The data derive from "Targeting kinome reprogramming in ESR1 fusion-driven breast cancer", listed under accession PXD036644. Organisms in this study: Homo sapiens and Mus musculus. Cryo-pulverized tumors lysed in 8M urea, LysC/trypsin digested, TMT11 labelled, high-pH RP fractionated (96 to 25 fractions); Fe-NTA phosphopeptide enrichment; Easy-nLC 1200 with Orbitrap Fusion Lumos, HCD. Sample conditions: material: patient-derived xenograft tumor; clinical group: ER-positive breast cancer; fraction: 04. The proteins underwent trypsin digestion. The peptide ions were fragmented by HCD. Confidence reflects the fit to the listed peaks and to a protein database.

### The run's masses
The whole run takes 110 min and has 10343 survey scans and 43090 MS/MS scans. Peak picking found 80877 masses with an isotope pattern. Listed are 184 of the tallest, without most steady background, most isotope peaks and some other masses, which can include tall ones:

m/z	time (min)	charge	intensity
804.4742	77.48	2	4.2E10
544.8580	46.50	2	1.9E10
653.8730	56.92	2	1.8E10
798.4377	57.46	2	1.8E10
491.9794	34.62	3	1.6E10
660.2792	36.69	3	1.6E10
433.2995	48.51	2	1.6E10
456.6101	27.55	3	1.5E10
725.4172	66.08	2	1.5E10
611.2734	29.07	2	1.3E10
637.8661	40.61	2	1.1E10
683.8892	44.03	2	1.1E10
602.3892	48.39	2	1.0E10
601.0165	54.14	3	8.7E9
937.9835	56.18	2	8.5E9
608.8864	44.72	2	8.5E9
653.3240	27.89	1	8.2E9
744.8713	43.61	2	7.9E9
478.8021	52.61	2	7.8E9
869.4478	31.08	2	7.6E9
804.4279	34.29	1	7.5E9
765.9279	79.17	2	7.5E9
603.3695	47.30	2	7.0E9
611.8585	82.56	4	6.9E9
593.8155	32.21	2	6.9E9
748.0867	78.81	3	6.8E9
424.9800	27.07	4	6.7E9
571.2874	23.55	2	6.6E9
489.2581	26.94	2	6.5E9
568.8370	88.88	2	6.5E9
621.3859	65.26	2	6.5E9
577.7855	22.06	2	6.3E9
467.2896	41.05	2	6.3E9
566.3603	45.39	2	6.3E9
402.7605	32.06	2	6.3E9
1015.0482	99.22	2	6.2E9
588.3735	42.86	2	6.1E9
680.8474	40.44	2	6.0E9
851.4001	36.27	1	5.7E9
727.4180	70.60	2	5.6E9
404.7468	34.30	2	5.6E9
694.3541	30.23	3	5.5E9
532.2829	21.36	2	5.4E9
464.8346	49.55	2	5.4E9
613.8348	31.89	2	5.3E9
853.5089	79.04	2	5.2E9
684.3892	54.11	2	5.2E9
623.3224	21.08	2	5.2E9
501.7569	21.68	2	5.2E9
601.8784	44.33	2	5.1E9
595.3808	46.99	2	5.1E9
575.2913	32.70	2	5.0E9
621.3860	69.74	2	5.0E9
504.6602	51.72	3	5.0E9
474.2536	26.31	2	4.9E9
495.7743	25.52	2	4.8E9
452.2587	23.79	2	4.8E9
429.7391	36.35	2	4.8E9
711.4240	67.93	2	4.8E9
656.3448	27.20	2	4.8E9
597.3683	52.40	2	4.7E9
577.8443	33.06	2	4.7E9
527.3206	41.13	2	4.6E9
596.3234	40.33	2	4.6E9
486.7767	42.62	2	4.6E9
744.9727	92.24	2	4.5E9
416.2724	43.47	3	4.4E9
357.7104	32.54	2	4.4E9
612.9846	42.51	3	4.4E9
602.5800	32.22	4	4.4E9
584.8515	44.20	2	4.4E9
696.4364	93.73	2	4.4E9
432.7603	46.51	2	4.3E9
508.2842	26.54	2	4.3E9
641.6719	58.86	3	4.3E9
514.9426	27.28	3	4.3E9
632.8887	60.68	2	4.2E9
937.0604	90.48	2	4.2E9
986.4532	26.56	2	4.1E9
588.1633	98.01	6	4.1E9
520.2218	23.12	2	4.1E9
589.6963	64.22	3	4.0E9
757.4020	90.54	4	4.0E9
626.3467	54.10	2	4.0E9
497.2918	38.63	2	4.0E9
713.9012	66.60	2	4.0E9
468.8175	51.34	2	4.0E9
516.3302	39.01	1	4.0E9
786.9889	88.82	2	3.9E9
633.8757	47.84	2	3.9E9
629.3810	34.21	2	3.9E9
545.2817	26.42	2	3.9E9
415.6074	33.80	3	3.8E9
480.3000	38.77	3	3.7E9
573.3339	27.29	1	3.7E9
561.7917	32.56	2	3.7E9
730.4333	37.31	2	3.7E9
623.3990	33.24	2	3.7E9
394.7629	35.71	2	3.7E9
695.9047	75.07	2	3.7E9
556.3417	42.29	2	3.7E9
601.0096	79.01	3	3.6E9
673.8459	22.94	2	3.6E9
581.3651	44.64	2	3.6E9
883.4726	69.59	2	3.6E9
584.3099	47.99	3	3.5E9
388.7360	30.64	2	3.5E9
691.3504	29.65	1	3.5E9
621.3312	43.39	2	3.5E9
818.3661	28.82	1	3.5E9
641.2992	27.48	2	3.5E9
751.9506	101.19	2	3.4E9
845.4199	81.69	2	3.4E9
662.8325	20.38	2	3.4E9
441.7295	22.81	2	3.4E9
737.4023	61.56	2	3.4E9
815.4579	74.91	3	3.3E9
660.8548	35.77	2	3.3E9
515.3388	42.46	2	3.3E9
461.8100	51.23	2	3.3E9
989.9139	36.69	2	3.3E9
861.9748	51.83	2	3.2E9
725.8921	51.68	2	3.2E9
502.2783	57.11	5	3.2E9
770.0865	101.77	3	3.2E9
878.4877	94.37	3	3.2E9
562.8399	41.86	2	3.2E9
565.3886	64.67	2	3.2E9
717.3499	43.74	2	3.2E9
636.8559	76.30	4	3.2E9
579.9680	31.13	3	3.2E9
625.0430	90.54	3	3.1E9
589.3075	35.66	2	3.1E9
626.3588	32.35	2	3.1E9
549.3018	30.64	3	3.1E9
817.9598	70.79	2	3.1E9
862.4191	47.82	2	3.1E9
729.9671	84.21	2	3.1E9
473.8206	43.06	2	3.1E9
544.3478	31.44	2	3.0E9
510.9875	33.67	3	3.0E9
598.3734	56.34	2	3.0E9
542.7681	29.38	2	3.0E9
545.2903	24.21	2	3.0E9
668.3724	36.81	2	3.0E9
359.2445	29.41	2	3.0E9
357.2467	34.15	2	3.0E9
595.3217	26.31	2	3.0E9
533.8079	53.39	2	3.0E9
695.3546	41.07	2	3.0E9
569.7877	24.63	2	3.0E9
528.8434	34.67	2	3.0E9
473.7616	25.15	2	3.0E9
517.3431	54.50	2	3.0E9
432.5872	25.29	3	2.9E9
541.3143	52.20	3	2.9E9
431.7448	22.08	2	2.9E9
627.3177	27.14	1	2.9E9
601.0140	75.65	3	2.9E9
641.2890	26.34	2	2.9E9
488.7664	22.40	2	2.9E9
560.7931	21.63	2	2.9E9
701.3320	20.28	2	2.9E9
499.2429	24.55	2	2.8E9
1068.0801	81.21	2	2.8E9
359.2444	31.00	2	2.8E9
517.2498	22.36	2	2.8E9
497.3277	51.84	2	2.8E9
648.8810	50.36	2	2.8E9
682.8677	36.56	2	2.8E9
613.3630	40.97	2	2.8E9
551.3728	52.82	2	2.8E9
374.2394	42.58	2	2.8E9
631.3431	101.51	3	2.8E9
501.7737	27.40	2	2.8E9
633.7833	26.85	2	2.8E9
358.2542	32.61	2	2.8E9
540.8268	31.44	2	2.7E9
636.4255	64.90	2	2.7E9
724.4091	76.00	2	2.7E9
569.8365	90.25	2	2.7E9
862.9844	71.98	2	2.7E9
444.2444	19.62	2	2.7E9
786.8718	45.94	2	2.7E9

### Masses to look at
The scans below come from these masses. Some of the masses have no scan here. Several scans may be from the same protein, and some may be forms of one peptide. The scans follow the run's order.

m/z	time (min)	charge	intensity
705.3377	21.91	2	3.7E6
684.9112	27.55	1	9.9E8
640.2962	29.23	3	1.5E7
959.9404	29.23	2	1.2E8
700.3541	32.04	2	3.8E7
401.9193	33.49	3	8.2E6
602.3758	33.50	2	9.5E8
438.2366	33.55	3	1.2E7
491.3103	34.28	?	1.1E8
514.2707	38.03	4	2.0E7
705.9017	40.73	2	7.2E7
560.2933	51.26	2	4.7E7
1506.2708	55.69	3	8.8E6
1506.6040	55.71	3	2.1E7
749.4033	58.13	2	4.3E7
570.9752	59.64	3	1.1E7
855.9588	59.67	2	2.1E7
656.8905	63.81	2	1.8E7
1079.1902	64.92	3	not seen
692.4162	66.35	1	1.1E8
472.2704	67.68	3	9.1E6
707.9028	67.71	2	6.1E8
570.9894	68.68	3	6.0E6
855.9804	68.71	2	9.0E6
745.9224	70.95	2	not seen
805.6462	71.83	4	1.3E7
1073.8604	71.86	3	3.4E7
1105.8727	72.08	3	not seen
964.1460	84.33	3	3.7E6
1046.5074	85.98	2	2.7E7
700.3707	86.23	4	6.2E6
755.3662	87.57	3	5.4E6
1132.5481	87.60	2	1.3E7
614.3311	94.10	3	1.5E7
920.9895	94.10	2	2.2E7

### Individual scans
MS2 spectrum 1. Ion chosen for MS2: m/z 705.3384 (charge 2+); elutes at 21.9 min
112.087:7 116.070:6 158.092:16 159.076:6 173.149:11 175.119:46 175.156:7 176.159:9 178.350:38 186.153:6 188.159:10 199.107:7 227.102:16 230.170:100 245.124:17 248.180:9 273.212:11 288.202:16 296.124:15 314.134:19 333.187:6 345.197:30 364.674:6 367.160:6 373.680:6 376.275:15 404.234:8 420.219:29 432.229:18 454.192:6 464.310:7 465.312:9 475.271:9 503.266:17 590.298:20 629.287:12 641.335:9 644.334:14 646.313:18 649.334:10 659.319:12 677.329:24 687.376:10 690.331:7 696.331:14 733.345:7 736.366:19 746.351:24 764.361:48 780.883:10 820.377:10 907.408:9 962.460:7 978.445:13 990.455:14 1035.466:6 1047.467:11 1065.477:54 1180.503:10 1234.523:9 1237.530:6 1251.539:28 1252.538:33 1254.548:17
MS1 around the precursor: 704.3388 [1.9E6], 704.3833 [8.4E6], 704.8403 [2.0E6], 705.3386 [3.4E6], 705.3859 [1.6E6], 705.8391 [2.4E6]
Interpretation: [TMT6plex]-DSASSSPESASR
ID confidence: 0.99
Source protein: Transcription cofactor vestigial-like protein 4 (Vgll4, Q80V24, Mus musculus)
Explained peaks: [(112.087, "Imm-R-NH3"), (158.092, "y1-NH3"), (159.076, "int. SA"), (175.119, "y1"), (199.107, "int. PE-CO"), (227.102, "int. PE"), (230.170, "tag ion"), (245.124, "y2-NH3"), (296.124, "int. SPE-H2O"), (314.134, "int. SPE"), (333.187, "y3"), (345.197, "b1"), (404.234, "a2"), (420.219, "y4"), (432.229, "b2"), (475.271, "a3"), (503.266, "b3"), (590.298, "b4"), (629.287, "y6-NH3"), (646.313, "y6"), (649.334, "a5"), (659.319, "b5-H2O"), (677.329, "b5"), (696.331, "prec-H2O 2+"), (733.345, "y7"), (736.366, "a6"), (746.351, "b6-H2O"), (764.361, "b6"), (820.377, "y8"), (907.408, "y9"), (962.460, "a8"), (978.445, "y10"), (990.455, "b8"), (1047.467, "y11-H2O"), (1065.477, "y11")]

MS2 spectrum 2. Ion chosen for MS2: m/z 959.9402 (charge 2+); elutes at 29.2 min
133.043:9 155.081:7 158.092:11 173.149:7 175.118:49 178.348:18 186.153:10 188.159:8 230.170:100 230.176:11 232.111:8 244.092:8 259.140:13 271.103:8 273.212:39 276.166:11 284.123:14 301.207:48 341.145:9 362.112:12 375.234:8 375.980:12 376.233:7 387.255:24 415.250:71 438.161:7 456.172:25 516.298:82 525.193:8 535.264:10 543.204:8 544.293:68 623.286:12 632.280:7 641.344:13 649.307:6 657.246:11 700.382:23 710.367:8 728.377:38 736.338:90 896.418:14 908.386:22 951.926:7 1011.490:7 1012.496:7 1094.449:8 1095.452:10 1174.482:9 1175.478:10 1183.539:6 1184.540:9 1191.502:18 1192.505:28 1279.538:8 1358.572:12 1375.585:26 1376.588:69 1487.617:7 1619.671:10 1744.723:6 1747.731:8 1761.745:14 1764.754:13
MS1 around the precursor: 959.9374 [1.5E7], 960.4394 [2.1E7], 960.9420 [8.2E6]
Interpretation: [TMT6plex]-ANEPSPGEGDSNC[Carbamidomethyl]VTR
ID confidence: 0.99
Source protein: Ceruloplasmin (Cp, Q61147, Mus musculus)
Explained peaks: [(133.043, "Imm-C(cam)"), (155.081, "int. PG"), (158.092, "y1-NH3"), (175.118, "y1"), (230.170, "tag ion"), (244.092, "int. NE"), (259.140, "y2-NH3"), (273.212, "a1"), (276.166, "y2"), (284.123, "int. PGE"), (301.207, "b1"), (341.145, "int. NEP"), (362.112, "int. SNC[Carbamidomethyl]"), (375.234, "y3"), (387.255, "a2"), (415.250, "b2"), (456.172, "int. PGEGD"), (516.298, "a3"), (535.264, "y4"), (543.204, "int. PGEGDS"), (544.293, "b3"), (632.280, "y5-NH3"), (641.344, "b4"), (649.307, "y5"), (700.382, "a5"), (710.367, "b5-H2O"), (728.377, "b5"), (736.338, "y6"), (908.386, "y8"), (1011.490, "b8"), (1012.496, "b8 M+1"), (1094.449, "y10"), (1095.452, "y10 M+1"), (1174.482, "y11-NH3"), (1175.478, "y11-NH3 M+1"), (1183.539, "b10"), (1191.502, "y11"), (1358.572, "y13-NH3"), (1375.585, "y13")]

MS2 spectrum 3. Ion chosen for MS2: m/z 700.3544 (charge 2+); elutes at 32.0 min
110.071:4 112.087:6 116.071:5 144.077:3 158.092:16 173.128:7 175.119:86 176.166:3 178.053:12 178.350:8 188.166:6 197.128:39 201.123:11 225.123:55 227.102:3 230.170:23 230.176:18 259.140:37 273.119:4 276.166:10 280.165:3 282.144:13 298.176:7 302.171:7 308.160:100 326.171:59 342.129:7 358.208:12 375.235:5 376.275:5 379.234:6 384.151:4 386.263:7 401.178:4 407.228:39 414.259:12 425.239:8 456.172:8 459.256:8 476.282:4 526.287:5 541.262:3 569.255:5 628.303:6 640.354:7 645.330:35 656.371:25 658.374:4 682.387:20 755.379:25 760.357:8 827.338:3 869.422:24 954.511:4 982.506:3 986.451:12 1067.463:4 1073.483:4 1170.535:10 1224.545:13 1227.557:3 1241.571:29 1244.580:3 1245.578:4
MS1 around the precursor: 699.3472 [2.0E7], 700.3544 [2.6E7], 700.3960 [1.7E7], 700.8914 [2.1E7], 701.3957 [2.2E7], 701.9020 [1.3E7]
Interpretation: [TMT6plex]-PSPEDNIQDR
ID confidence: 0.99
Source protein: Ceruloplasmin (Cp, Q61147, Mus musculus)
Explained peaks: [(112.087, "Imm-R-NH3"), (158.092, "y1-NH3"), (175.119, "y1"), (230.170, "tag ion"), (273.119, "y2-NH3"), (342.129, "int. PED"), (386.263, "a2"), (401.178, "y3-NH3"), (414.259, "b2"), (456.172, "int. PEDN"), (569.255, "int. PEDNI"), (628.303, "y5-NH3"), (640.354, "b4"), (645.330, "y5"), (755.379, "b5"), (760.357, "y6"), (869.422, "b6"), (954.511, "a7"), (982.506, "b7"), (986.451, "y8"), (1073.483, "y9")]

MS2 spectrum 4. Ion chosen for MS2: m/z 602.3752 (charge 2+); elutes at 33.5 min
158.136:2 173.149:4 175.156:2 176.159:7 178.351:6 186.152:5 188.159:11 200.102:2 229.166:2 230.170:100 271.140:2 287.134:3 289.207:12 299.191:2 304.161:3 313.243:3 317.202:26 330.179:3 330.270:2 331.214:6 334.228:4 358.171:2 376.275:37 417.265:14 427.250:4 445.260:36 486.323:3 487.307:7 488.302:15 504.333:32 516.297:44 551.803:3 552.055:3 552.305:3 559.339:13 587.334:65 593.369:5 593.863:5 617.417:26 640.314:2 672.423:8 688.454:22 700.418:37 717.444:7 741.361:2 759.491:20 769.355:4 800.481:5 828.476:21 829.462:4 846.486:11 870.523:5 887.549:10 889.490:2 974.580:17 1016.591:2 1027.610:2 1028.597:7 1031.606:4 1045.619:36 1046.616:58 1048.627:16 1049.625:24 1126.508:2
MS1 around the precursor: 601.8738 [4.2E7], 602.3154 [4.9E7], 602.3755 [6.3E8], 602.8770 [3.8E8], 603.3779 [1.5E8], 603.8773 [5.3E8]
Interpretation: [TMT6plex]-SQAALQK[TMT6plex]
ID confidence: 0.99
Source protein: Cocaine esterase (CES2, O00748, Homo sapiens) (or a close relative)
Explained peaks: [(200.102, "int. QA"), (230.170, "tag ion"), (271.140, "int. QAA"), (289.207, "a1"), (317.202, "b1"), (376.275, "y1"), (417.265, "a2"), (427.250, "b2-H2O"), (445.260, "b2"), (486.323, "y2-H2O"), (487.307, "y2-NH3"), (488.302, "a3"), (504.333, "y2"), (516.297, "b3"), (559.339, "a4"), (587.334, "b4"), (593.369, "prec-H2O 2+"), (593.863, "prec-NH3 2+"), (617.417, "y3"), (672.423, "a5"), (688.454, "y4"), (700.418, "b5"), (759.491, "y5"), (800.481, "a6"), (828.476, "b6"), (870.523, "y6-NH3"), (887.549, "y6")]

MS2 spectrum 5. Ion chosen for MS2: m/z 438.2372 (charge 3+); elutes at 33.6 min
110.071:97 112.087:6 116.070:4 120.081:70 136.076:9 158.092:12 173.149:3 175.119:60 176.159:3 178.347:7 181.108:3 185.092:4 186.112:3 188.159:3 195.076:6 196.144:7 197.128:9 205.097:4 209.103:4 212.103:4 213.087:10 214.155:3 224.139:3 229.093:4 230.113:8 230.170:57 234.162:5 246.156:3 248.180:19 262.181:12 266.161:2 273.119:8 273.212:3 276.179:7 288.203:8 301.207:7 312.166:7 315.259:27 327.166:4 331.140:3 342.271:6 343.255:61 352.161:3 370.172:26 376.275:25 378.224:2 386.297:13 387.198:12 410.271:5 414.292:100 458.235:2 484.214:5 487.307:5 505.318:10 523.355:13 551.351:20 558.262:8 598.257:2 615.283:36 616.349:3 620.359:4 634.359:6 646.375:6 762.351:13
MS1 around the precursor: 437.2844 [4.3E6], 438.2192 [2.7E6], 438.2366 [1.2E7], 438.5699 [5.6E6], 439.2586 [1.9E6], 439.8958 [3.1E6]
Interpretation: [TMT6plex]-IAHFGGNPDR
ID confidence: 0.99
Source protein: Cocaine esterase (CES2, O00748, Homo sapiens) (or a close relative)
Explained peaks: [(110.071, "Imm-H"), (112.087, "Imm-R-NH3"), (120.081, "Imm-F"), (158.092, "y1-NH3"), (175.119, "y1"), (181.108, "int. AH-CO"), (185.092, "int. PD-CO"), (205.097, "int. FG"), (209.103, "int. AH"), (212.103, "int. NP"), (213.087, "int. PD"), (229.093, "int. GGN"), (230.170, "tag ion"), (273.119, "y2-NH3"), (276.179, "b3 2+"), (315.259, "a1"), (343.255, "b1"), (370.172, "y3-NH3"), (378.224, "b5 2+"), (386.297, "a2"), (387.198, "y3"), (414.292, "b2"), (484.214, "y4-NH3"), (523.355, "a3"), (551.351, "b3"), (558.262, "y5"), (598.257, "y6-NH3"), (615.283, "y6"), (762.351, "y7")]

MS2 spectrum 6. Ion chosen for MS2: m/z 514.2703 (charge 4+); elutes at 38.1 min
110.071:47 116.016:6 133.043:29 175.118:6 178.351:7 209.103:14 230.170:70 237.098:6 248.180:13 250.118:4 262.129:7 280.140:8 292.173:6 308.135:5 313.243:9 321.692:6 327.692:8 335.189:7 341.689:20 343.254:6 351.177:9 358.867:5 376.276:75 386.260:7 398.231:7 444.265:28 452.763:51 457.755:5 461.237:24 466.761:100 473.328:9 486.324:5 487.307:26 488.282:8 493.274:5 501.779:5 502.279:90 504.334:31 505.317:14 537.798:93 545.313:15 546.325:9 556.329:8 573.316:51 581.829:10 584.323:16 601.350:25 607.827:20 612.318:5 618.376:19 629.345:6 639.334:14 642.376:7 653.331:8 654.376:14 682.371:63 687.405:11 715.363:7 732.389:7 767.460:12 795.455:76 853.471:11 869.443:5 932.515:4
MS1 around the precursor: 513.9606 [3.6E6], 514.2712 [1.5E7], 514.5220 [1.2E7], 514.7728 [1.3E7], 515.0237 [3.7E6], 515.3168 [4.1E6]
Interpretation: [TMT6plex]-VDTHIHAAAC[Carbamidomethyl]MNQK[TMT6plex]
ID confidence: 0.99
Source protein: AMP deaminase 3 (AMPD3, Q01432, Homo sapiens) (or a close relative)
Explained peaks: [(110.071, "Imm-H"), (133.043, "Imm-C(cam)"), (209.103, "int. HA"), (230.170, "tag ion"), (280.140, "int. HAA"), (335.189, "b7 3+"), (341.689, "b4 2+"), (351.177, "int. HAAA"), (358.867, "b8 3+"), (376.276, "y1"), (398.231, "b5 2+"), (444.265, "b2"), (457.755, "b6-H2O 2+"), (466.761, "b6 2+"), (486.324, "y2-H2O"), (487.307, "y2-NH3"), (493.274, "b7-H2O 2+"), (502.279, "b7 2+"), (504.334, "y2"), (537.798, "b8 2+"), (545.313, "b3"), (573.316, "b9 2+"), (601.350, "y3-NH3"), (618.376, "y3"), (653.331, "b10 2+"), (654.376, "a4"), (682.371, "b4"), (732.389, "y4-NH3"), (767.460, "a5"), (795.455, "b5"), (932.515, "b6")]

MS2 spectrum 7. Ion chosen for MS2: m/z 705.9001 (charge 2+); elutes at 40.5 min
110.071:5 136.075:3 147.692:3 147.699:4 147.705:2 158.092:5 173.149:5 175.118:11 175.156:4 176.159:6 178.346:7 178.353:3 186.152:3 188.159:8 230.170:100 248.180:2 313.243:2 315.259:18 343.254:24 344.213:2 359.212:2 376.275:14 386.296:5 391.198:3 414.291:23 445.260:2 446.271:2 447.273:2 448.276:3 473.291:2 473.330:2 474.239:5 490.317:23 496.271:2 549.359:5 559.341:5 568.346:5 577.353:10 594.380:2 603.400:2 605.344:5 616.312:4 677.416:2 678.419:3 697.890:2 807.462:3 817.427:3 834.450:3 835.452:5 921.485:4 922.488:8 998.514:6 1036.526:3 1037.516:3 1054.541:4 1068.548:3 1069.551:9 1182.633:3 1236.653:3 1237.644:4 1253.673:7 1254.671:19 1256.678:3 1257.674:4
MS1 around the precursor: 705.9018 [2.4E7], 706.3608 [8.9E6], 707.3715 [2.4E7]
Interpretation: [TMT6plex]-LAYQTDNK[TMT6plex]
ID confidence: 0.99
Source protein: Tetratricopeptide repeat protein 19, mitochondrial (TTC19, Q6DKK2, Homo sapiens)
Explained peaks: [(136.075, "Imm-Y"), (230.170, "tag ion"), (315.259, "a1"), (343.254, "b1"), (376.275, "y1"), (386.296, "a2"), (414.291, "b2"), (473.291, "y2-NH3"), (490.317, "y2"), (549.359, "a3"), (559.341, "b3-H2O"), (577.353, "b3"), (605.344, "y3"), (817.427, "y5-NH3"), (834.450, "y5"), (921.485, "b6"), (1068.548, "y7")]

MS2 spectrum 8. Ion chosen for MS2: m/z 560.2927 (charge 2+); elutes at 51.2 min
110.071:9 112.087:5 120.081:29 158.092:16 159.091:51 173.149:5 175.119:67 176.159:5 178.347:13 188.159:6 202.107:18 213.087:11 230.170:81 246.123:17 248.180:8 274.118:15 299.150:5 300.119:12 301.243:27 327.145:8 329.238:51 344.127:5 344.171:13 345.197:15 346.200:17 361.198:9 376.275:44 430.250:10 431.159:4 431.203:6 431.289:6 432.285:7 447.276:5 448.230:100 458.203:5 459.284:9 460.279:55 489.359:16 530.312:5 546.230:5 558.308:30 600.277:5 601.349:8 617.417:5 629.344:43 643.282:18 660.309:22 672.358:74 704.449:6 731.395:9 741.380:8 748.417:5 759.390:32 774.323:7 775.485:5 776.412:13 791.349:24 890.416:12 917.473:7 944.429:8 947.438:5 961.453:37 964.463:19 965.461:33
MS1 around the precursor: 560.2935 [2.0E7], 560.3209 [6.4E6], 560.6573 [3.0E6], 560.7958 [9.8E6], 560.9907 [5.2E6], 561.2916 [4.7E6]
Interpretation: [TMT6plex]-VMPDSWR
ID confidence: 0.99
Source protein: Phosphatidylserine lipase ABHD16A (ABHD16A, O95870, Homo sapiens)
Explained peaks: [(112.087, "Imm-R-NH3"), (158.092, "y1-NH3"), (159.091, "Imm-W"), (175.119, "y1"), (213.087, "int. PD"), (230.170, "tag ion"), (246.123, "int. SW-CO"), (274.118, "int. SW"), (300.119, "int. PDS"), (301.243, "a1"), (329.238, "b1"), (344.127, "int. MPD"), (344.171, "y2-NH3"), (361.198, "y2"), (431.159, "int. MPDS"), (431.203, "y3-NH3"), (432.285, "a2"), (448.230, "y3"), (460.279, "b2"), (546.230, "y4-NH3"), (643.282, "y5-NH3"), (660.309, "y5"), (672.358, "b4"), (731.395, "a5"), (741.380, "b5-H2O"), (759.390, "b5"), (774.323, "y6-NH3"), (791.349, "y6")]

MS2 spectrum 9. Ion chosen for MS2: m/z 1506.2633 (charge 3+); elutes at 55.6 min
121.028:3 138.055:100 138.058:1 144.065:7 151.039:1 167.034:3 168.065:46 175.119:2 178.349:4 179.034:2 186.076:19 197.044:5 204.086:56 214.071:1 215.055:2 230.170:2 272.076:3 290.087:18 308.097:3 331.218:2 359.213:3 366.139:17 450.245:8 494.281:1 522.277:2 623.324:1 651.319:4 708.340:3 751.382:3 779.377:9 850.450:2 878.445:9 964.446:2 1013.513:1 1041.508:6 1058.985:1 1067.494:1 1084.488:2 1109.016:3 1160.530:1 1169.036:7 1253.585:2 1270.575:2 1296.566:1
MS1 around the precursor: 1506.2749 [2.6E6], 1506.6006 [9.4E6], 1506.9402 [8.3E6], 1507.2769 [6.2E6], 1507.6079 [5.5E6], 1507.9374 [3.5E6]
Interpretation: [TMT6plex]-EYEGAVYPDNTTDFQR, glycosylated (about 2383 Da of glycan, composition uncertain)
ID confidence: 0.90
Source protein: Ceruloplasmin (Cp, Q61147, Mus musculus)
Explained peaks: [(138.055, "oxonium HexNAc fragment"), (144.065, "oxonium HexNAc fragment"), (168.065, "oxonium HexNAc-2H2O"), (175.119, "y1"), (186.076, "oxonium HexNAc-H2O"), (204.086, "oxonium HexNAc"), (230.170, "tag ion"), (290.087, "oxonium NeuGc-H2O"), (308.097, "oxonium NeuGc"), (331.218, "a1"), (359.213, "b1"), (366.139, "oxonium HexHexNAc"), (450.245, "y3"), (494.281, "a2"), (522.277, "b2"), (623.324, "a3"), (651.319, "b3"), (708.340, "b4"), (751.382, "a5"), (779.377, "b5"), (850.450, "a6"), (878.445, "b6"), (1013.513, "a7"), (1041.508, "b7"), (1067.494, "Y0 2+"), (1169.036, "Y1 2+"), (1253.585, "b9"), (1270.575, "Y2 2+")]

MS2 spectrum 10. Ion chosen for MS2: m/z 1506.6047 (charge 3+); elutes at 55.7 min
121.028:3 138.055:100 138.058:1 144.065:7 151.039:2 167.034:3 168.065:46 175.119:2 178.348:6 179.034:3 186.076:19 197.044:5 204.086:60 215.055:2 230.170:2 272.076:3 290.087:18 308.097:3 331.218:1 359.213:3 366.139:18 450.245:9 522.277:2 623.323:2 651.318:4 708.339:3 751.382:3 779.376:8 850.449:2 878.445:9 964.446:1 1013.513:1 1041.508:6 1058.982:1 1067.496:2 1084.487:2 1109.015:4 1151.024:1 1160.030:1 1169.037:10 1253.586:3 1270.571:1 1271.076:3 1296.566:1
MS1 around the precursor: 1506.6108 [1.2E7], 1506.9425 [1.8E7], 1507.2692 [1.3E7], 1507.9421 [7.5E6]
Interpretation: [TMT6plex]-EYEGAVYPDNTTDFQR plus an N-glycan near 2384 Da; its composition is open
ID confidence: 0.90
Source protein: Ceruloplasmin (Cp, Q61147, Mus musculus)
Explained peaks: [(138.055, "oxonium HexNAc fragment"), (144.065, "oxonium HexNAc fragment"), (168.065, "oxonium HexNAc-2H2O"), (175.119, "y1"), (186.076, "oxonium HexNAc-H2O"), (204.086, "oxonium HexNAc"), (230.170, "tag ion"), (331.218, "a1"), (359.213, "b1"), (366.139, "oxonium HexHexNAc"), (450.245, "y3"), (522.277, "b2"), (623.323, "a3"), (651.318, "b3"), (708.339, "b4"), (751.382, "a5"), (779.376, "b5"), (850.449, "a6"), (878.445, "b6"), (1013.513, "a7"), (1041.508, "b7"), (1067.496, "Y0 2+"), (1169.037, "Y1 2+"), (1253.586, "b9"), (1270.571, "Y2 2+"), (1271.076, "Y2 2+ M+1")]

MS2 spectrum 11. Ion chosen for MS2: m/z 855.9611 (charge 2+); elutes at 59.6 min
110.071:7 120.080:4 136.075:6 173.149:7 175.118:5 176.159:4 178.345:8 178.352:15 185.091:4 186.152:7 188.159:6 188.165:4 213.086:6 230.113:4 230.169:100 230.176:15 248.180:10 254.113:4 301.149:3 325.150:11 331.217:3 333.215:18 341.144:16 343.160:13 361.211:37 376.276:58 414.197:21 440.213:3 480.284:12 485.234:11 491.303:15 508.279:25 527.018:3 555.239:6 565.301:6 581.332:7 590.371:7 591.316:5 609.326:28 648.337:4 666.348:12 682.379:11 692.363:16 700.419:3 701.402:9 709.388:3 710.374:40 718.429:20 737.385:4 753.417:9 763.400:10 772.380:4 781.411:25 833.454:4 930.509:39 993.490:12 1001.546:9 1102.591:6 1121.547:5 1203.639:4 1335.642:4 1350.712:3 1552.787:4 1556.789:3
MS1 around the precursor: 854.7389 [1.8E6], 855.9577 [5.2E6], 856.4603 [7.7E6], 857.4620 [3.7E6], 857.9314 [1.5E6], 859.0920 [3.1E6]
Interpretation: [TMT6plex]-MFTTAPDQVDK[TMT6plex]
ID confidence: 0.99
Source protein: Ceruloplasmin (Cp, Q61147, Mus musculus)
Explained peaks: [(120.080, "Imm-F"), (185.091, "int. PD-CO"), (213.086, "int. PD"), (230.169, "tag ion"), (333.215, "a1"), (341.144, "int. PDQ"), (343.160, "int. DQV"), (361.211, "b1"), (376.276, "y1"), (440.213, "int. PDQV"), (480.284, "a2"), (491.303, "y2"), (508.279, "b2"), (555.239, "int. PDQVD"), (581.332, "a3"), (590.371, "y3"), (591.316, "b3-H2O"), (609.326, "b3"), (682.379, "a4"), (692.363, "b4-H2O"), (700.419, "y4-H2O"), (701.402, "y4-NH3"), (710.374, "b4"), (718.429, "y4"), (753.417, "a5"), (763.400, "b5-H2O"), (781.411, "b5"), (833.454, "y5"), (930.509, "y6"), (993.490, "b7"), (1001.546, "y7"), (1102.591, "y8"), (1121.547, "b8"), (1203.639, "y9"), (1335.642, "b10"), (1350.712, "y10")]

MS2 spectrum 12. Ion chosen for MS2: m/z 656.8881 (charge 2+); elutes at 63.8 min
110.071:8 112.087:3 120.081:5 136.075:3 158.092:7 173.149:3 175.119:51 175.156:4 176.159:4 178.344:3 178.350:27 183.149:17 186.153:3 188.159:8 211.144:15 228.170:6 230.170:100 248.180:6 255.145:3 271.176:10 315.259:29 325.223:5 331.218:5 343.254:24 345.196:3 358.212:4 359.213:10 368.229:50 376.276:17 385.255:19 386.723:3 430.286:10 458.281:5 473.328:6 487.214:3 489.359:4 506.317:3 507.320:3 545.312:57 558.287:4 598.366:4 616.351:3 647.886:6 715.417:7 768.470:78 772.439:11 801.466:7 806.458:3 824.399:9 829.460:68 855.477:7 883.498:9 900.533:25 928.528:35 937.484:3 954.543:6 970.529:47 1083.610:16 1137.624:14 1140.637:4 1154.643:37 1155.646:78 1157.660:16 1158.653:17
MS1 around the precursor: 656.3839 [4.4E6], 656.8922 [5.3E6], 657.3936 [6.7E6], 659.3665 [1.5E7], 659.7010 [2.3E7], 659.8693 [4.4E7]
Interpretation: [TMT6plex]-ISDLGGGVPLR
ID confidence: 0.90
Source protein: [Pyruvate dehydrogenase (acetyl-transferring)] kinase isozyme 3, mitochondrial (PDK3, Q15120, Homo sapiens)
Explained peaks: [(112.087, "Imm-R-NH3"), (158.092, "y1-NH3"), (175.119, "y1"), (183.149, "int. PL-CO"), (211.144, "int. PL"), (230.170, "tag ion"), (271.176, "y5 2+"), (315.259, "a1"), (343.254, "b1"), (368.229, "y3-NH3"), (385.255, "y3"), (430.286, "b2"), (545.312, "b3"), (598.366, "y6"), (647.886, "prec-H2O 2+"), (715.417, "b5"), (768.470, "y8"), (772.439, "b6"), (801.466, "a7"), (829.460, "b7"), (883.498, "y9"), (900.533, "a8"), (928.528, "b8"), (970.529, "y10")]

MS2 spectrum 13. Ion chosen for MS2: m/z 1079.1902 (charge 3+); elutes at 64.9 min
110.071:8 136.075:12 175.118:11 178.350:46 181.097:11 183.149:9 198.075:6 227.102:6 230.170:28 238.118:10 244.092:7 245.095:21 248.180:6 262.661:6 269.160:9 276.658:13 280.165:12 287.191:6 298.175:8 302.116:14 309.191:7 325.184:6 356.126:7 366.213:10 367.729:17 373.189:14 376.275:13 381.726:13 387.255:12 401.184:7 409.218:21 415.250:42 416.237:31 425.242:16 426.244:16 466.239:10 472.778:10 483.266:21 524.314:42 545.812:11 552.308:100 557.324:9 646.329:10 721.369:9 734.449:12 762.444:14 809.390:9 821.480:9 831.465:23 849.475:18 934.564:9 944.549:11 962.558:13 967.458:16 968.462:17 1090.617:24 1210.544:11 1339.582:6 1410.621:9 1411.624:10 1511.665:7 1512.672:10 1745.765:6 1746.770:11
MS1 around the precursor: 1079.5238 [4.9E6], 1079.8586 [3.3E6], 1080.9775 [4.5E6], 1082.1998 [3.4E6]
Interpretation: [TMT6plex]-GQHPLSIQPM[Oxidation]GVSFTAENEGTYYGPPGR
ID confidence: 0.99
Source protein: Ceruloplasmin (Cp, Q61147, Mus musculus)
Explained peaks: [(110.071, "Imm-H"), (136.075, "Imm-Y"), (175.118, "y1"), (230.170, "tag ion"), (244.092, "int. EN"), (245.095, "int. PM[Oxidation]"), (276.658, "b3 2+"), (280.165, "int. PLS-H2O"), (287.191, "b1"), (298.175, "int. PLS"), (302.116, "int. PM[Oxidation]G"), (325.184, "b4 2+"), (381.726, "b5 2+"), (387.255, "a2"), (401.184, "int. PM[Oxidation]GV"), (409.218, "y4-NH3"), (415.250, "b2"), (416.237, "b6-H2O 2+"), (425.242, "b6 2+"), (426.244, "y4"), (466.239, "y5-NH3"), (472.778, "b7-H2O 2+"), (483.266, "y5"), (524.314, "a3"), (545.812, "b8 2+"), (552.308, "b3"), (646.329, "y6"), (734.449, "a5"), (762.444, "b5"), (809.390, "y7"), (821.480, "a6"), (831.465, "b6-H2O"), (849.475, "b6"), (934.564, "a7"), (944.549, "b7-H2O"), (962.558, "b7"), (967.458, "y9"), (968.462, "y9 M+1"), (1090.617, "b8"), (1210.544, "y11"), (1339.582, "y12"), (1410.621, "y13"), (1411.624, "y13 M+1"), (1511.665, "y14"), (1512.672, "y14 M+1"), (1745.765, "y16"), (1746.770, "y16 M+1")]

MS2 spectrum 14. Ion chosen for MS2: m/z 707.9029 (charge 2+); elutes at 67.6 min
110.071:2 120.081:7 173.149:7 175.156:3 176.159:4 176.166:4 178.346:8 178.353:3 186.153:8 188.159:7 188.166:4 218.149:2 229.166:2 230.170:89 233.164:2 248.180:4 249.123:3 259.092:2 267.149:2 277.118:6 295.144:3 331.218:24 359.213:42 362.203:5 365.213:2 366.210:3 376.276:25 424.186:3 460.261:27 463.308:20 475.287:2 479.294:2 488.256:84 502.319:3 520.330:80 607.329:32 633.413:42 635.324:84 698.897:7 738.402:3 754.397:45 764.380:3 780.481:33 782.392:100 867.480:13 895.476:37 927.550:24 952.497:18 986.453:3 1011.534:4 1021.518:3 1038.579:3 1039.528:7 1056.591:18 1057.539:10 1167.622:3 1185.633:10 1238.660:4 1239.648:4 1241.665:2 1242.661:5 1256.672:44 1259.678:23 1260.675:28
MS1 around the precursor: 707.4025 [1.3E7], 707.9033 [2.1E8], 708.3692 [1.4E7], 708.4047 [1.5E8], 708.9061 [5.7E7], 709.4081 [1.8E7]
Interpretation: [TMT6plex]-EEFFIGSK[TMT6plex]
ID confidence: 0.99
Source protein: Ceruloplasmin (Cp, Q61147, Mus musculus)
Explained peaks: [(120.081, "Imm-F"), (230.170, "tag ion"), (249.123, "int. EF-CO"), (267.149, "int. FF-CO"), (277.118, "int. EF"), (295.144, "int. FF"), (331.218, "a1"), (359.213, "b1"), (376.276, "y1"), (424.186, "int. EFF"), (460.261, "a2"), (463.308, "y2"), (488.256, "b2"), (502.319, "y3-H2O"), (520.330, "y3"), (607.329, "a3"), (633.413, "y4"), (635.324, "b3"), (698.897, "prec-H2O 2+"), (754.397, "a4"), (764.380, "b4-H2O"), (780.481, "y5"), (782.392, "b4"), (867.480, "a5"), (895.476, "b5"), (927.550, "y6"), (952.497, "b6"), (1011.534, "a7"), (1021.518, "b7-H2O"), (1038.579, "y7-H2O"), (1039.528, "b7"), (1056.591, "y7")]

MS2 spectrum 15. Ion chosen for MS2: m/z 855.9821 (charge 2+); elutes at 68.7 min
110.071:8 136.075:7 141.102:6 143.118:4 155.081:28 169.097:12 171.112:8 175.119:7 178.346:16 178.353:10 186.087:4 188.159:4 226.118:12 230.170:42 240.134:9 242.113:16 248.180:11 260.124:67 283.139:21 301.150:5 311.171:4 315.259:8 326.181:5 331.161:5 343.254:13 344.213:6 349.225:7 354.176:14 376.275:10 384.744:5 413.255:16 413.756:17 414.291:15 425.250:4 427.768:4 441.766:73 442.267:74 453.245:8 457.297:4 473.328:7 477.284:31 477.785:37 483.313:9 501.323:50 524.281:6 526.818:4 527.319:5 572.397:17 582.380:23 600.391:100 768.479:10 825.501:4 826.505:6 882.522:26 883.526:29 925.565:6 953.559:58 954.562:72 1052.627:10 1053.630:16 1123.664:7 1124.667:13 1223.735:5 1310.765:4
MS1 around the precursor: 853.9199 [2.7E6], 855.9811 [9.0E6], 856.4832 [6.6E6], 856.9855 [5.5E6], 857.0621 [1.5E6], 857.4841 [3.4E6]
Interpretation: [TMT6plex]-LASVPAGGAVAVSAAPGS
ID confidence: 0.99
Source protein: Large ribosomal subunit protein P2 (RPLP2, P05387, Homo sapiens)
Explained peaks: [(186.087, "int. AGG"), (226.118, "int. PAG"), (230.170, "tag ion"), (240.134, "int. AAP"), (242.113, "y3-H2O"), (260.124, "y3"), (283.139, "int. PAGG"), (315.259, "a1"), (331.161, "y4"), (343.254, "b1"), (354.176, "int. PAGGA"), (414.291, "b2"), (453.245, "int. PAGGAV"), (473.328, "a3"), (483.313, "b3-H2O"), (501.323, "b3"), (572.397, "a4"), (582.380, "b4-H2O"), (600.391, "b4"), (768.479, "b6"), (825.501, "b7"), (882.522, "b8"), (883.526, "b8 M+1"), (925.565, "a9"), (953.559, "b9"), (1052.627, "b10"), (1123.664, "b11")]

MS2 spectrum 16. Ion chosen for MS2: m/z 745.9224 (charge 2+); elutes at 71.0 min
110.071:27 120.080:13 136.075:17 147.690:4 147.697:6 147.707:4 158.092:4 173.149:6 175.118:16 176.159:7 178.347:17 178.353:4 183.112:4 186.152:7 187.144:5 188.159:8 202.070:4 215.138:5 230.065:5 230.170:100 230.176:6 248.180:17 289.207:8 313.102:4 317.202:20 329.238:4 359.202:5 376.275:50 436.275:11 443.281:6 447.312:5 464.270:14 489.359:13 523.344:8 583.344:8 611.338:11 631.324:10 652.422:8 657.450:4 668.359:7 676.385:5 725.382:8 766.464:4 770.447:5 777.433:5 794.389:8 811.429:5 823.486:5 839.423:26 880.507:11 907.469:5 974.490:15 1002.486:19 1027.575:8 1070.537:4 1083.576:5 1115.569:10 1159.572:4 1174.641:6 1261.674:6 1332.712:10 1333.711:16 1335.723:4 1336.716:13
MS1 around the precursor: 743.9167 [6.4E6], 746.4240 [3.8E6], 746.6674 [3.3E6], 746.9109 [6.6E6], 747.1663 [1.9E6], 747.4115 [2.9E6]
Interpretation: [TMT6plex]-SFFGGNYIK[TMT6plex]
ID confidence: 0.99
Source protein: Cocaine esterase (CES2, O00748, Homo sapiens)
Explained peaks: [(120.080, "Imm-F"), (136.075, "Imm-Y"), (230.170, "tag ion"), (289.207, "a1"), (317.202, "b1"), (376.275, "y1"), (436.275, "a2"), (464.270, "b2"), (489.359, "y2"), (583.344, "a3"), (611.338, "b3"), (652.422, "y3"), (668.359, "b4"), (725.382, "b5"), (766.464, "y4"), (811.429, "a6"), (823.486, "y5"), (839.423, "b6"), (880.507, "y6"), (974.490, "a7"), (1002.486, "b7"), (1027.575, "y7"), (1115.569, "b8"), (1174.641, "y8")]

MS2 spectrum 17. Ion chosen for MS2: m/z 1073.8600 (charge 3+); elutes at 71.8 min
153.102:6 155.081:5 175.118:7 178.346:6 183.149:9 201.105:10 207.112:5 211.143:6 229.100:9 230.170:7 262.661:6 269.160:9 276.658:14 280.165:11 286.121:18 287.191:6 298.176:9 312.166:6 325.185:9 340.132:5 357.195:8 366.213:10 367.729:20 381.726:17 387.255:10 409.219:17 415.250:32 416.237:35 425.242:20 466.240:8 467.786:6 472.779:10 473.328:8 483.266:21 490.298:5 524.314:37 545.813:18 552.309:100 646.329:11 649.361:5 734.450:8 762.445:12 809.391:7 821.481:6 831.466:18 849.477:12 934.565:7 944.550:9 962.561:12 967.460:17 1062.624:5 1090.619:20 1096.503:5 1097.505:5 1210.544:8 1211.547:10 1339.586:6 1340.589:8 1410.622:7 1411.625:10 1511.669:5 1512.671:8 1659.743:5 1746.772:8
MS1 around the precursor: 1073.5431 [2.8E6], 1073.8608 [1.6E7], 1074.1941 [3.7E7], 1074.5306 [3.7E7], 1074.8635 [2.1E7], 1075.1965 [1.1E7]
Against scan 13, this peptide measures about 15.99 Da lighter. The peaks in common include that scan's y5, y6, y7, y9, y11, y12, y13 and y14.
Interpretation: [TMT6plex]-GQHPLSIQPMGVSFTAENEGTYYGPPGR
ID confidence: 0.99
Source protein: Ceruloplasmin (Cp, Q61147, Mus musculus)
Explained peaks: [(155.081, "int. GP"), (175.118, "y1"), (183.149, "int. PL-CO"), (201.105, "int. PM-CO"), (211.143, "int. PL"), (229.100, "int. PM"), (230.170, "tag ion"), (276.658, "b3 2+"), (280.165, "int. PLS-H2O"), (286.121, "int. PMG"), (287.191, "b1"), (298.176, "int. PLS"), (312.166, "y3-NH3"), (325.185, "b4 2+"), (381.726, "b5 2+"), (387.255, "a2"), (409.219, "y4-NH3"), (415.250, "b2"), (416.237, "b6-H2O 2+"), (425.242, "b6 2+"), (466.240, "y5-NH3"), (472.779, "b7-H2O 2+"), (483.266, "y5"), (524.314, "a3"), (545.813, "b8 2+"), (552.309, "b3"), (646.329, "y6"), (649.361, "b4"), (734.450, "a5"), (762.445, "b5"), (809.391, "y7"), (821.481, "a6"), (831.466, "b6-H2O"), (849.477, "b6"), (934.565, "a7"), (944.550, "b7-H2O"), (962.561, "b7"), (967.460, "y9"), (1062.624, "a8"), (1090.619, "b8"), (1096.503, "y10"), (1097.505, "y10 M+1"), (1210.544, "y11"), (1211.547, "y11 M+1"), (1339.586, "y12"), (1340.589, "y12 M+1"), (1410.622, "y13"), (1411.625, "y13 M+1"), (1511.669, "y14"), (1512.671, "y14 M+1")]

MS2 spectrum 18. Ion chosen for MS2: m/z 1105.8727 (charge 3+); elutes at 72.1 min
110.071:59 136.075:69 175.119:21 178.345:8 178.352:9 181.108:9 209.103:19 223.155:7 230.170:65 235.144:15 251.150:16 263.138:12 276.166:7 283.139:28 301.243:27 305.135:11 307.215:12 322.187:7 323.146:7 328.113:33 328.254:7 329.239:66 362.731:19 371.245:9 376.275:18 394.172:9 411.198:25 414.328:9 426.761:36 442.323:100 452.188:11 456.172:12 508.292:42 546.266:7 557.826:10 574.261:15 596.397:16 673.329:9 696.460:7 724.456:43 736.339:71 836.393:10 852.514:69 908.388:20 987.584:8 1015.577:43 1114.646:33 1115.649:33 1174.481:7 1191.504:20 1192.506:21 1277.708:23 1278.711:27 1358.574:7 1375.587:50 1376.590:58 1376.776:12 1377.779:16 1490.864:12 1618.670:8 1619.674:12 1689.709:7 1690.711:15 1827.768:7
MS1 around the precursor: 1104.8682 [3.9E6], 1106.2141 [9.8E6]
Compared with scan 2, the neutral mass is about 1396.73 Da heavier. Shared peaks include scan 2's y1, y2, y6, y8, y11 and y13.
Interpretation: [TMT6plex]-VLPGQQYVYVLHANEPSPGEGDSNC[Carbamidomethyl]VTR
ID confidence: 0.99
Source protein: Ceruloplasmin (Cp, Q61147, Mus musculus)
Explained peaks: [(110.071, "Imm-H"), (136.075, "Imm-Y"), (175.119, "y1"), (181.108, "int. HA-CO"), (209.103, "int. HA"), (223.155, "int. LH-CO"), (230.170, "tag ion"), (235.144, "int. YV-CO"), (251.150, "int. LH"), (263.138, "int. YV"), (276.166, "y2"), (283.139, "int. PGQ"), (301.243, "a1"), (322.187, "int. LHA"), (323.146, "int. HAN"), (329.239, "b1"), (411.198, "int. PGQQ"), (414.328, "a2"), (442.323, "b2"), (452.188, "int. HANE"), (456.172, "int. PGEGD"), (574.261, "int. PGQQY"), (596.397, "b4"), (673.329, "int. PGQQYV"), (696.460, "a5"), (724.456, "b5"), (736.339, "y6"), (852.514, "b6"), (908.388, "y8"), (987.584, "a7"), (1015.577, "b7"), (1114.646, "b8"), (1115.649, "b8 M+1"), (1174.481, "y11-NH3"), (1191.504, "y11"), (1192.506, "y11 M+1"), (1277.708, "b9"), (1278.711, "b9 M+1"), (1358.574, "y13-NH3"), (1375.587, "y13"), (1376.590, "y13 M+1"), (1376.776, "b10"), (1377.779, "b10 M+1"), (1618.670, "y15"), (1619.674, "y15 M+1"), (1689.709, "y16"), (1690.711, "y16 M+1")]

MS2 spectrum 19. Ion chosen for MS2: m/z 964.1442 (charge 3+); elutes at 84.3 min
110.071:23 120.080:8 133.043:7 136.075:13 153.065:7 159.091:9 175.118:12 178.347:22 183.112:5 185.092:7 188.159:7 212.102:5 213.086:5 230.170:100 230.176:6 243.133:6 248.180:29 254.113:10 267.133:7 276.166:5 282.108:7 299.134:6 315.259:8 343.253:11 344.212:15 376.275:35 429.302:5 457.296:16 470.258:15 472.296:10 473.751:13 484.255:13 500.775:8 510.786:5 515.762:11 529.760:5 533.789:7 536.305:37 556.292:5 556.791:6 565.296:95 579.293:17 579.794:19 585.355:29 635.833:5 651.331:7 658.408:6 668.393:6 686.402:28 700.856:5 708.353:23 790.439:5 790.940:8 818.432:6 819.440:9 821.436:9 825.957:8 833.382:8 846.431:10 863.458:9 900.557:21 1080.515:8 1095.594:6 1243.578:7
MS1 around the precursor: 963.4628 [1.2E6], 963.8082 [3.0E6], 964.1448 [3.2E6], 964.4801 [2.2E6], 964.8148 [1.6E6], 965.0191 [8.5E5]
Interpretation: [TMT6plex]-NLQTC[Carbamidomethyl]M[Oxidation]EVLEALYDGSLGDC[Carbamidomethyl]K[TMT6plex]
ID confidence: 0.90
Source protein: N-alpha-acetyltransferase 15, NatA auxiliary subunit (NAA15, Q9BXJ9, Homo sapiens)
Explained peaks: [(133.043, "Imm-C(cam)"), (136.075, "Imm-Y"), (230.170, "tag ion"), (344.212, "b1"), (376.275, "y1"), (429.302, "a2"), (457.296, "b2"), (536.305, "y2"), (585.355, "b3"), (651.331, "y3"), (658.408, "a4"), (668.393, "b4-H2O"), (686.402, "b4"), (708.353, "y4"), (818.432, "a5"), (821.436, "y5"), (846.431, "b5"), (1080.515, "y8"), (1243.578, "y9")]

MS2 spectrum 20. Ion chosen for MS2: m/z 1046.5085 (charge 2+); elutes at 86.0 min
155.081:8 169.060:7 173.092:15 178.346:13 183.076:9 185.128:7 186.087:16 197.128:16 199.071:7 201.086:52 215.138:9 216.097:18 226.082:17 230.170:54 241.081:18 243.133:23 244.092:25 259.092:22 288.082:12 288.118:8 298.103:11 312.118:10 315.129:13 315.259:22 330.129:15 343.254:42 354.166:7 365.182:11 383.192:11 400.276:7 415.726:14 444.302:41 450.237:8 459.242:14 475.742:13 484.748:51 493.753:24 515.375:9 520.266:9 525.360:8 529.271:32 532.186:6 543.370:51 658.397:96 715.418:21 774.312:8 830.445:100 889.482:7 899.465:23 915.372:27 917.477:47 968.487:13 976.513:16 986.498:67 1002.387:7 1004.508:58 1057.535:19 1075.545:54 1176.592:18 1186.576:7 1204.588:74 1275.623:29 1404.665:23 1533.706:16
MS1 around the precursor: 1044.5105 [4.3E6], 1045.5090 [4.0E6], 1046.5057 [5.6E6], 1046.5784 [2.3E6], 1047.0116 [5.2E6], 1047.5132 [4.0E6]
Interpretation: [TMT6plex]-ITVN[Deamidated]GDSSAEAEELANEI
ID confidence: 0.99
Source protein: N-alpha-acetyltransferase 15, NatA auxiliary subunit (NAA15, Q9BXJ9, Homo sapiens)
Explained peaks: [(173.092, "int. AE-CO"), (183.076, "int. AE-H2O"), (185.128, "int. LA"), (186.087, "int. AN"), (201.086, "int. AE"), (216.097, "int. NE-CO"), (226.082, "int. NE-H2O"), (230.170, "tag ion"), (241.081, "int. EE-H2O"), (243.133, "y2-H2O"), (244.092, "int. NE"), (259.092, "int. EE"), (288.082, "int. N[Deamidated]GD"), (288.118, "int. SAE"), (312.118, "int. EAE-H2O"), (315.129, "int. ANE"), (315.259, "a1"), (330.129, "int. EAE"), (343.254, "b1"), (444.302, "b2"), (515.375, "a3"), (525.360, "b3-H2O"), (543.370, "b3"), (658.397, "b4"), (715.418, "b5"), (830.445, "b6"), (889.482, "a7"), (899.465, "b7-H2O"), (917.477, "b7"), (976.513, "a8"), (986.498, "b8-H2O"), (1004.508, "b8"), (1057.535, "b9-H2O"), (1075.545, "b9"), (1176.592, "a10"), (1186.576, "b10-H2O"), (1204.588, "b10"), (1275.623, "b11"), (1404.665, "b12"), (1533.706, "b13")]

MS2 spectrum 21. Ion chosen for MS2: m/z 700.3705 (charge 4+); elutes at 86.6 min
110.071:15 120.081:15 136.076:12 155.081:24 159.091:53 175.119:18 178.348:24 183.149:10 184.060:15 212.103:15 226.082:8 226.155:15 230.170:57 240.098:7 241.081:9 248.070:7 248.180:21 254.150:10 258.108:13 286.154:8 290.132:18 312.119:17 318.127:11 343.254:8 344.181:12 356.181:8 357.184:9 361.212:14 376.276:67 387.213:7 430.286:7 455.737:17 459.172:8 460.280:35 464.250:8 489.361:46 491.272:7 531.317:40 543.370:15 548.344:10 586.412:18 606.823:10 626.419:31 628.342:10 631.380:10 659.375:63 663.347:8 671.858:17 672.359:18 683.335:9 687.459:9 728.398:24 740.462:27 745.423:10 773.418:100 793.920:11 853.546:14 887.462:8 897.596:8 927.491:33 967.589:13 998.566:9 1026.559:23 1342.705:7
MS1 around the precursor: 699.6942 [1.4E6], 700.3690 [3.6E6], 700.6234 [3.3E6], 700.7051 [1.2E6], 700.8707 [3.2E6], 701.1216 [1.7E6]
Interpretation: [TMT6plex]-MVAQNPGVWMLSC[Carbamidomethyl]QNLNHLK[TMT6plex]
ID confidence: 0.99
Source protein: Ceruloplasmin (Cp, Q61147, Mus musculus)
Explained peaks: [(110.071, "Imm-H"), (155.081, "int. PG"), (159.091, "Imm-W"), (212.103, "int. NP"), (230.170, "tag ion"), (248.070, "int. SC[Carbamidomethyl]"), (254.150, "int. PGV"), (286.154, "int. VW"), (290.132, "int. WM-CO"), (318.127, "int. WM"), (361.212, "b1"), (376.276, "y1"), (460.280, "b2"), (489.361, "y2"), (531.317, "b3"), (626.419, "y3"), (628.342, "y8 2+"), (631.380, "a4"), (659.375, "b4"), (663.347, "y9-NH3 2+"), (671.858, "y9 2+"), (672.359, "y9 2+ M+1"), (728.398, "y10 2+"), (740.462, "y4"), (745.423, "a5"), (773.418, "b5"), (793.920, "y11 2+"), (853.546, "y5"), (927.491, "b7"), (967.589, "y6"), (998.566, "a8"), (1026.559, "b8"), (1342.705, "y9")]

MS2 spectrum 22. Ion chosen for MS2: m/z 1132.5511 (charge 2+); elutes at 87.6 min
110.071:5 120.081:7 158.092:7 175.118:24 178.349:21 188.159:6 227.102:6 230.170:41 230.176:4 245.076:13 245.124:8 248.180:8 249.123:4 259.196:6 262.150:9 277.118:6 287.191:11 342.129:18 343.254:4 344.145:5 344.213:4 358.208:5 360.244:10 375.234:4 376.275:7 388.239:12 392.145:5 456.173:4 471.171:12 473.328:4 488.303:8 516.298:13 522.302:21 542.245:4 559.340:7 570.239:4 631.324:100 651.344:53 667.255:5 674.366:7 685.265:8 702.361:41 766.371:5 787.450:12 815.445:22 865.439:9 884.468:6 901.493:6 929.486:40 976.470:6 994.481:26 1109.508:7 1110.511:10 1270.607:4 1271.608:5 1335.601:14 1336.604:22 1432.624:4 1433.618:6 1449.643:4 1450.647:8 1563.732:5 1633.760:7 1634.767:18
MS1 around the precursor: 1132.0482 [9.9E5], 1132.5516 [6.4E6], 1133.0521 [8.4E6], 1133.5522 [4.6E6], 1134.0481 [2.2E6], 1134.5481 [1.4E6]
Interpretation: [TMT6plex]-GTQDALNPEDEVDEFLSR
ID confidence: 0.90
Source protein: Adenylate cyclase type 6 (ADCY6, O43306, Homo sapiens)
Explained peaks: [(120.081, "Imm-F"), (158.092, "y1-NH3"), (175.118, "y1"), (227.102, "int. PE"), (230.170, "tag ion"), (245.076, "int. ED"), (245.124, "y2-NH3"), (249.123, "int. EF-CO"), (259.196, "a1"), (262.150, "y2"), (277.118, "int. EF"), (287.191, "b1"), (342.129, "int. PED"), (344.145, "int. DEV"), (358.208, "y3-NH3"), (360.244, "a2"), (375.234, "y3"), (388.239, "b2"), (392.145, "int. DEF"), (456.173, "int. NPED"), (471.171, "int. PEDE"), (488.303, "a3"), (516.298, "b3"), (522.302, "y4"), (570.239, "int. PEDEV"), (631.324, "b4"), (651.344, "y5"), (674.366, "a5"), (685.265, "int. PEDEVD"), (702.361, "b5"), (766.371, "y6"), (787.450, "a6"), (815.445, "b6"), (865.439, "y7"), (901.493, "a7"), (929.486, "b7"), (976.470, "y8-H2O"), (994.481, "y8"), (1109.508, "y9"), (1270.607, "b10"), (1271.608, "b10 M+1"), (1335.601, "y11"), (1336.604, "y11 M+1"), (1432.624, "y12-NH3"), (1433.618, "y12-NH3 M+1"), (1449.643, "y12"), (1450.647, "y12 M+1"), (1633.760, "y14")]

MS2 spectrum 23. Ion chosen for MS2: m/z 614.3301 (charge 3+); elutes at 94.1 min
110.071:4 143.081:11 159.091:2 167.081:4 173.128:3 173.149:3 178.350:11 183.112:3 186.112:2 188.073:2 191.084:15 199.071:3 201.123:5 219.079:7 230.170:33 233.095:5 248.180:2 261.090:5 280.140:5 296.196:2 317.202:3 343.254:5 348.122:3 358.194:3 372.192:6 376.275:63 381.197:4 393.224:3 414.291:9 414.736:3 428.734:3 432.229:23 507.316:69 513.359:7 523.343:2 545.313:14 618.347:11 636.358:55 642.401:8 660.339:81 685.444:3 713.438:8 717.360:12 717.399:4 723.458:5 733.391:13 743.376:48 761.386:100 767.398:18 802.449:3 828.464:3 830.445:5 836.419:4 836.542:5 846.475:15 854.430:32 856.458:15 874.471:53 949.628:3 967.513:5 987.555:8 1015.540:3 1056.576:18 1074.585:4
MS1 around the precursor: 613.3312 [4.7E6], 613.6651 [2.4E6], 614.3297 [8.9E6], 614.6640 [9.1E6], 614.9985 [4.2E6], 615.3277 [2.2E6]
Interpretation: [TMT6plex]-SDLDTLLSMEMK[TMT6plex]
ID confidence: 0.99
Source protein: Engulfment and cell motility protein 2 (ELMO2, Q96JJ3, Homo sapiens)
Explained peaks: [(173.128, "int. LS-CO"), (183.112, "int. LS-H2O"), (191.084, "int. SM-CO"), (201.123, "int. LS"), (219.079, "int. SM"), (230.170, "tag ion"), (233.095, "int. ME-CO"), (261.090, "int. ME"), (317.202, "b1"), (348.122, "int. SME"), (376.275, "y1"), (432.229, "b2"), (507.316, "y2"), (545.313, "b3"), (618.347, "y3-H2O"), (636.358, "y3"), (660.339, "b4"), (733.391, "a5"), (743.376, "b5-H2O"), (761.386, "b5"), (767.398, "y4"), (836.419, "y5-H2O"), (846.475, "a6"), (854.430, "y5"), (856.458, "b6-H2O"), (874.471, "b6"), (967.513, "y6"), (987.555, "b7"), (1056.576, "b8-H2O"), (1074.585, "b8")]

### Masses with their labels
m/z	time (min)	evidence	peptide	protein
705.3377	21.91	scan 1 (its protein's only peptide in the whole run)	[TMT6plex]-DSASSSPESASR	Vgll4 (rests on one peptide)
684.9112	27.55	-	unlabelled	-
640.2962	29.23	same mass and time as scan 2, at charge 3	[TMT6plex]-ANEPSPGEGDSNC[Carbamidomethyl]VTR	Cp
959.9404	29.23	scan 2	[TMT6plex]-ANEPSPGEGDSNC[Carbamidomethyl]VTR	Cp
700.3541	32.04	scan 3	[TMT6plex]-PSPEDNIQDR	Cp
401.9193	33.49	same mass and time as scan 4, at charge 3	[TMT6plex]-SQAALQK[TMT6plex]	CES2 (or a close relative)
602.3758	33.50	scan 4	[TMT6plex]-SQAALQK[TMT6plex]	CES2 (or a close relative)
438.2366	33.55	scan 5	[TMT6plex]-IAHFGGNPDR	CES2 (or a close relative)
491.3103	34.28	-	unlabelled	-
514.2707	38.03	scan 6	[TMT6plex]-VDTHIHAAAC[Carbamidomethyl]MNQK[TMT6plex]	AMPD3 (or a close relative)
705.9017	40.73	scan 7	[TMT6plex]-LAYQTDNK[TMT6plex]	TTC19
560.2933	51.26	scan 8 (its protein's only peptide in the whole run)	[TMT6plex]-VMPDSWR	ABHD16A (rests on one peptide)
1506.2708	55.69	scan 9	[TMT6plex]-EYEGAVYPDNTTDFQR, glycosylated (about 2383 Da of glycan, composition uncertain)	Cp
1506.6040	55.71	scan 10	[TMT6plex]-EYEGAVYPDNTTDFQR with an N-glycan of about 2384 Da, composition not settled	Cp
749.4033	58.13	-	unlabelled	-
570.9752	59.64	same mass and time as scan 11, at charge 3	[TMT6plex]-MFTTAPDQVDK[TMT6plex]	Cp
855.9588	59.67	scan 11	[TMT6plex]-MFTTAPDQVDK[TMT6plex]	Cp
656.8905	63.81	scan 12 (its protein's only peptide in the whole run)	[TMT6plex]-ISDLGGGVPLR	PDK3 (rests on one peptide)
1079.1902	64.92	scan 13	[TMT6plex]-GQHPLSIQPM[Oxidation]GVSFTAENEGTYYGPPGR	Cp
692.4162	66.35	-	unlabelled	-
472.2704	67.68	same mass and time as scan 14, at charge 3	[TMT6plex]-EEFFIGSK[TMT6plex]	Cp
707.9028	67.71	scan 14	[TMT6plex]-EEFFIGSK[TMT6plex]	Cp
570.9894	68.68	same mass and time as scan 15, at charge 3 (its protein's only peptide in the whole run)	[TMT6plex]-LASVPAGGAVAVSAAPGS	RPLP2 (rests on one peptide)
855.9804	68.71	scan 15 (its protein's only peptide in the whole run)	[TMT6plex]-LASVPAGGAVAVSAAPGS	RPLP2 (rests on one peptide)
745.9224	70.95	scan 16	[TMT6plex]-SFFGGNYIK[TMT6plex]	CES2
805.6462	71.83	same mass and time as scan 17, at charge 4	[TMT6plex]-GQHPLSIQPMGVSFTAENEGTYYGPPGR	Cp
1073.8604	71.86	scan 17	[TMT6plex]-GQHPLSIQPMGVSFTAENEGTYYGPPGR	Cp
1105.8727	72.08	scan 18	[TMT6plex]-VLPGQQYVYVLHANEPSPGEGDSNC[Carbamidomethyl]VTR	Cp
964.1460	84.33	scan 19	[TMT6plex]-NLQTC[Carbamidomethyl]M[Oxidation]EVLEALYDGSLGDC[Carbamidomethyl]K[TMT6plex]	NAA15
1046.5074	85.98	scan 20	[TMT6plex]-ITVN[Deamidated]GDSSAEAEELANEI	NAA15
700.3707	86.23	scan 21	[TMT6plex]-MVAQNPGVWMLSC[Carbamidomethyl]QNLNHLK[TMT6plex]	Cp
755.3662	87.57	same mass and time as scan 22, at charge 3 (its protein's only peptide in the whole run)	[TMT6plex]-GTQDALNPEDEVDEFLSR	ADCY6 (rests on one peptide)
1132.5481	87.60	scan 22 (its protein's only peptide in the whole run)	[TMT6plex]-GTQDALNPEDEVDEFLSR	ADCY6 (rests on one peptide)
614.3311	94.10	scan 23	[TMT6plex]-SDLDTLLSMEMK[TMT6plex]	ELMO2
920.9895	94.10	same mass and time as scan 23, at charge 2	[TMT6plex]-SDLDTLLSMEMK[TMT6plex]	ELMO2

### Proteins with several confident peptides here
- Scans 2, 3, 9, 10, 11, 13, 14, 17, 18 and 21: 8 peptides of Ceruloplasmin (Cp, Q61147, Mus musculus). These scans cover residues 129-144, 149-176, 325-344, 359-368, 468-495, 594-604 and 766-773 of its 1061 residues.
- Scans 4, 5 and 16: 3 peptides of Cocaine esterase (CES2, O00748, Homo sapiens). These scans cover residues 212-221, 368-374 and 467-475 of its 559 residues. 2 of the peptides could also come from a close relative.
- Scans 19 and 20: 2 peptides of N-alpha-acetyltransferase 15, NatA auxiliary subunit (NAA15, Q9BXJ9, Homo sapiens). These scans cover residues 798-818 and 849-866 of its 866 residues.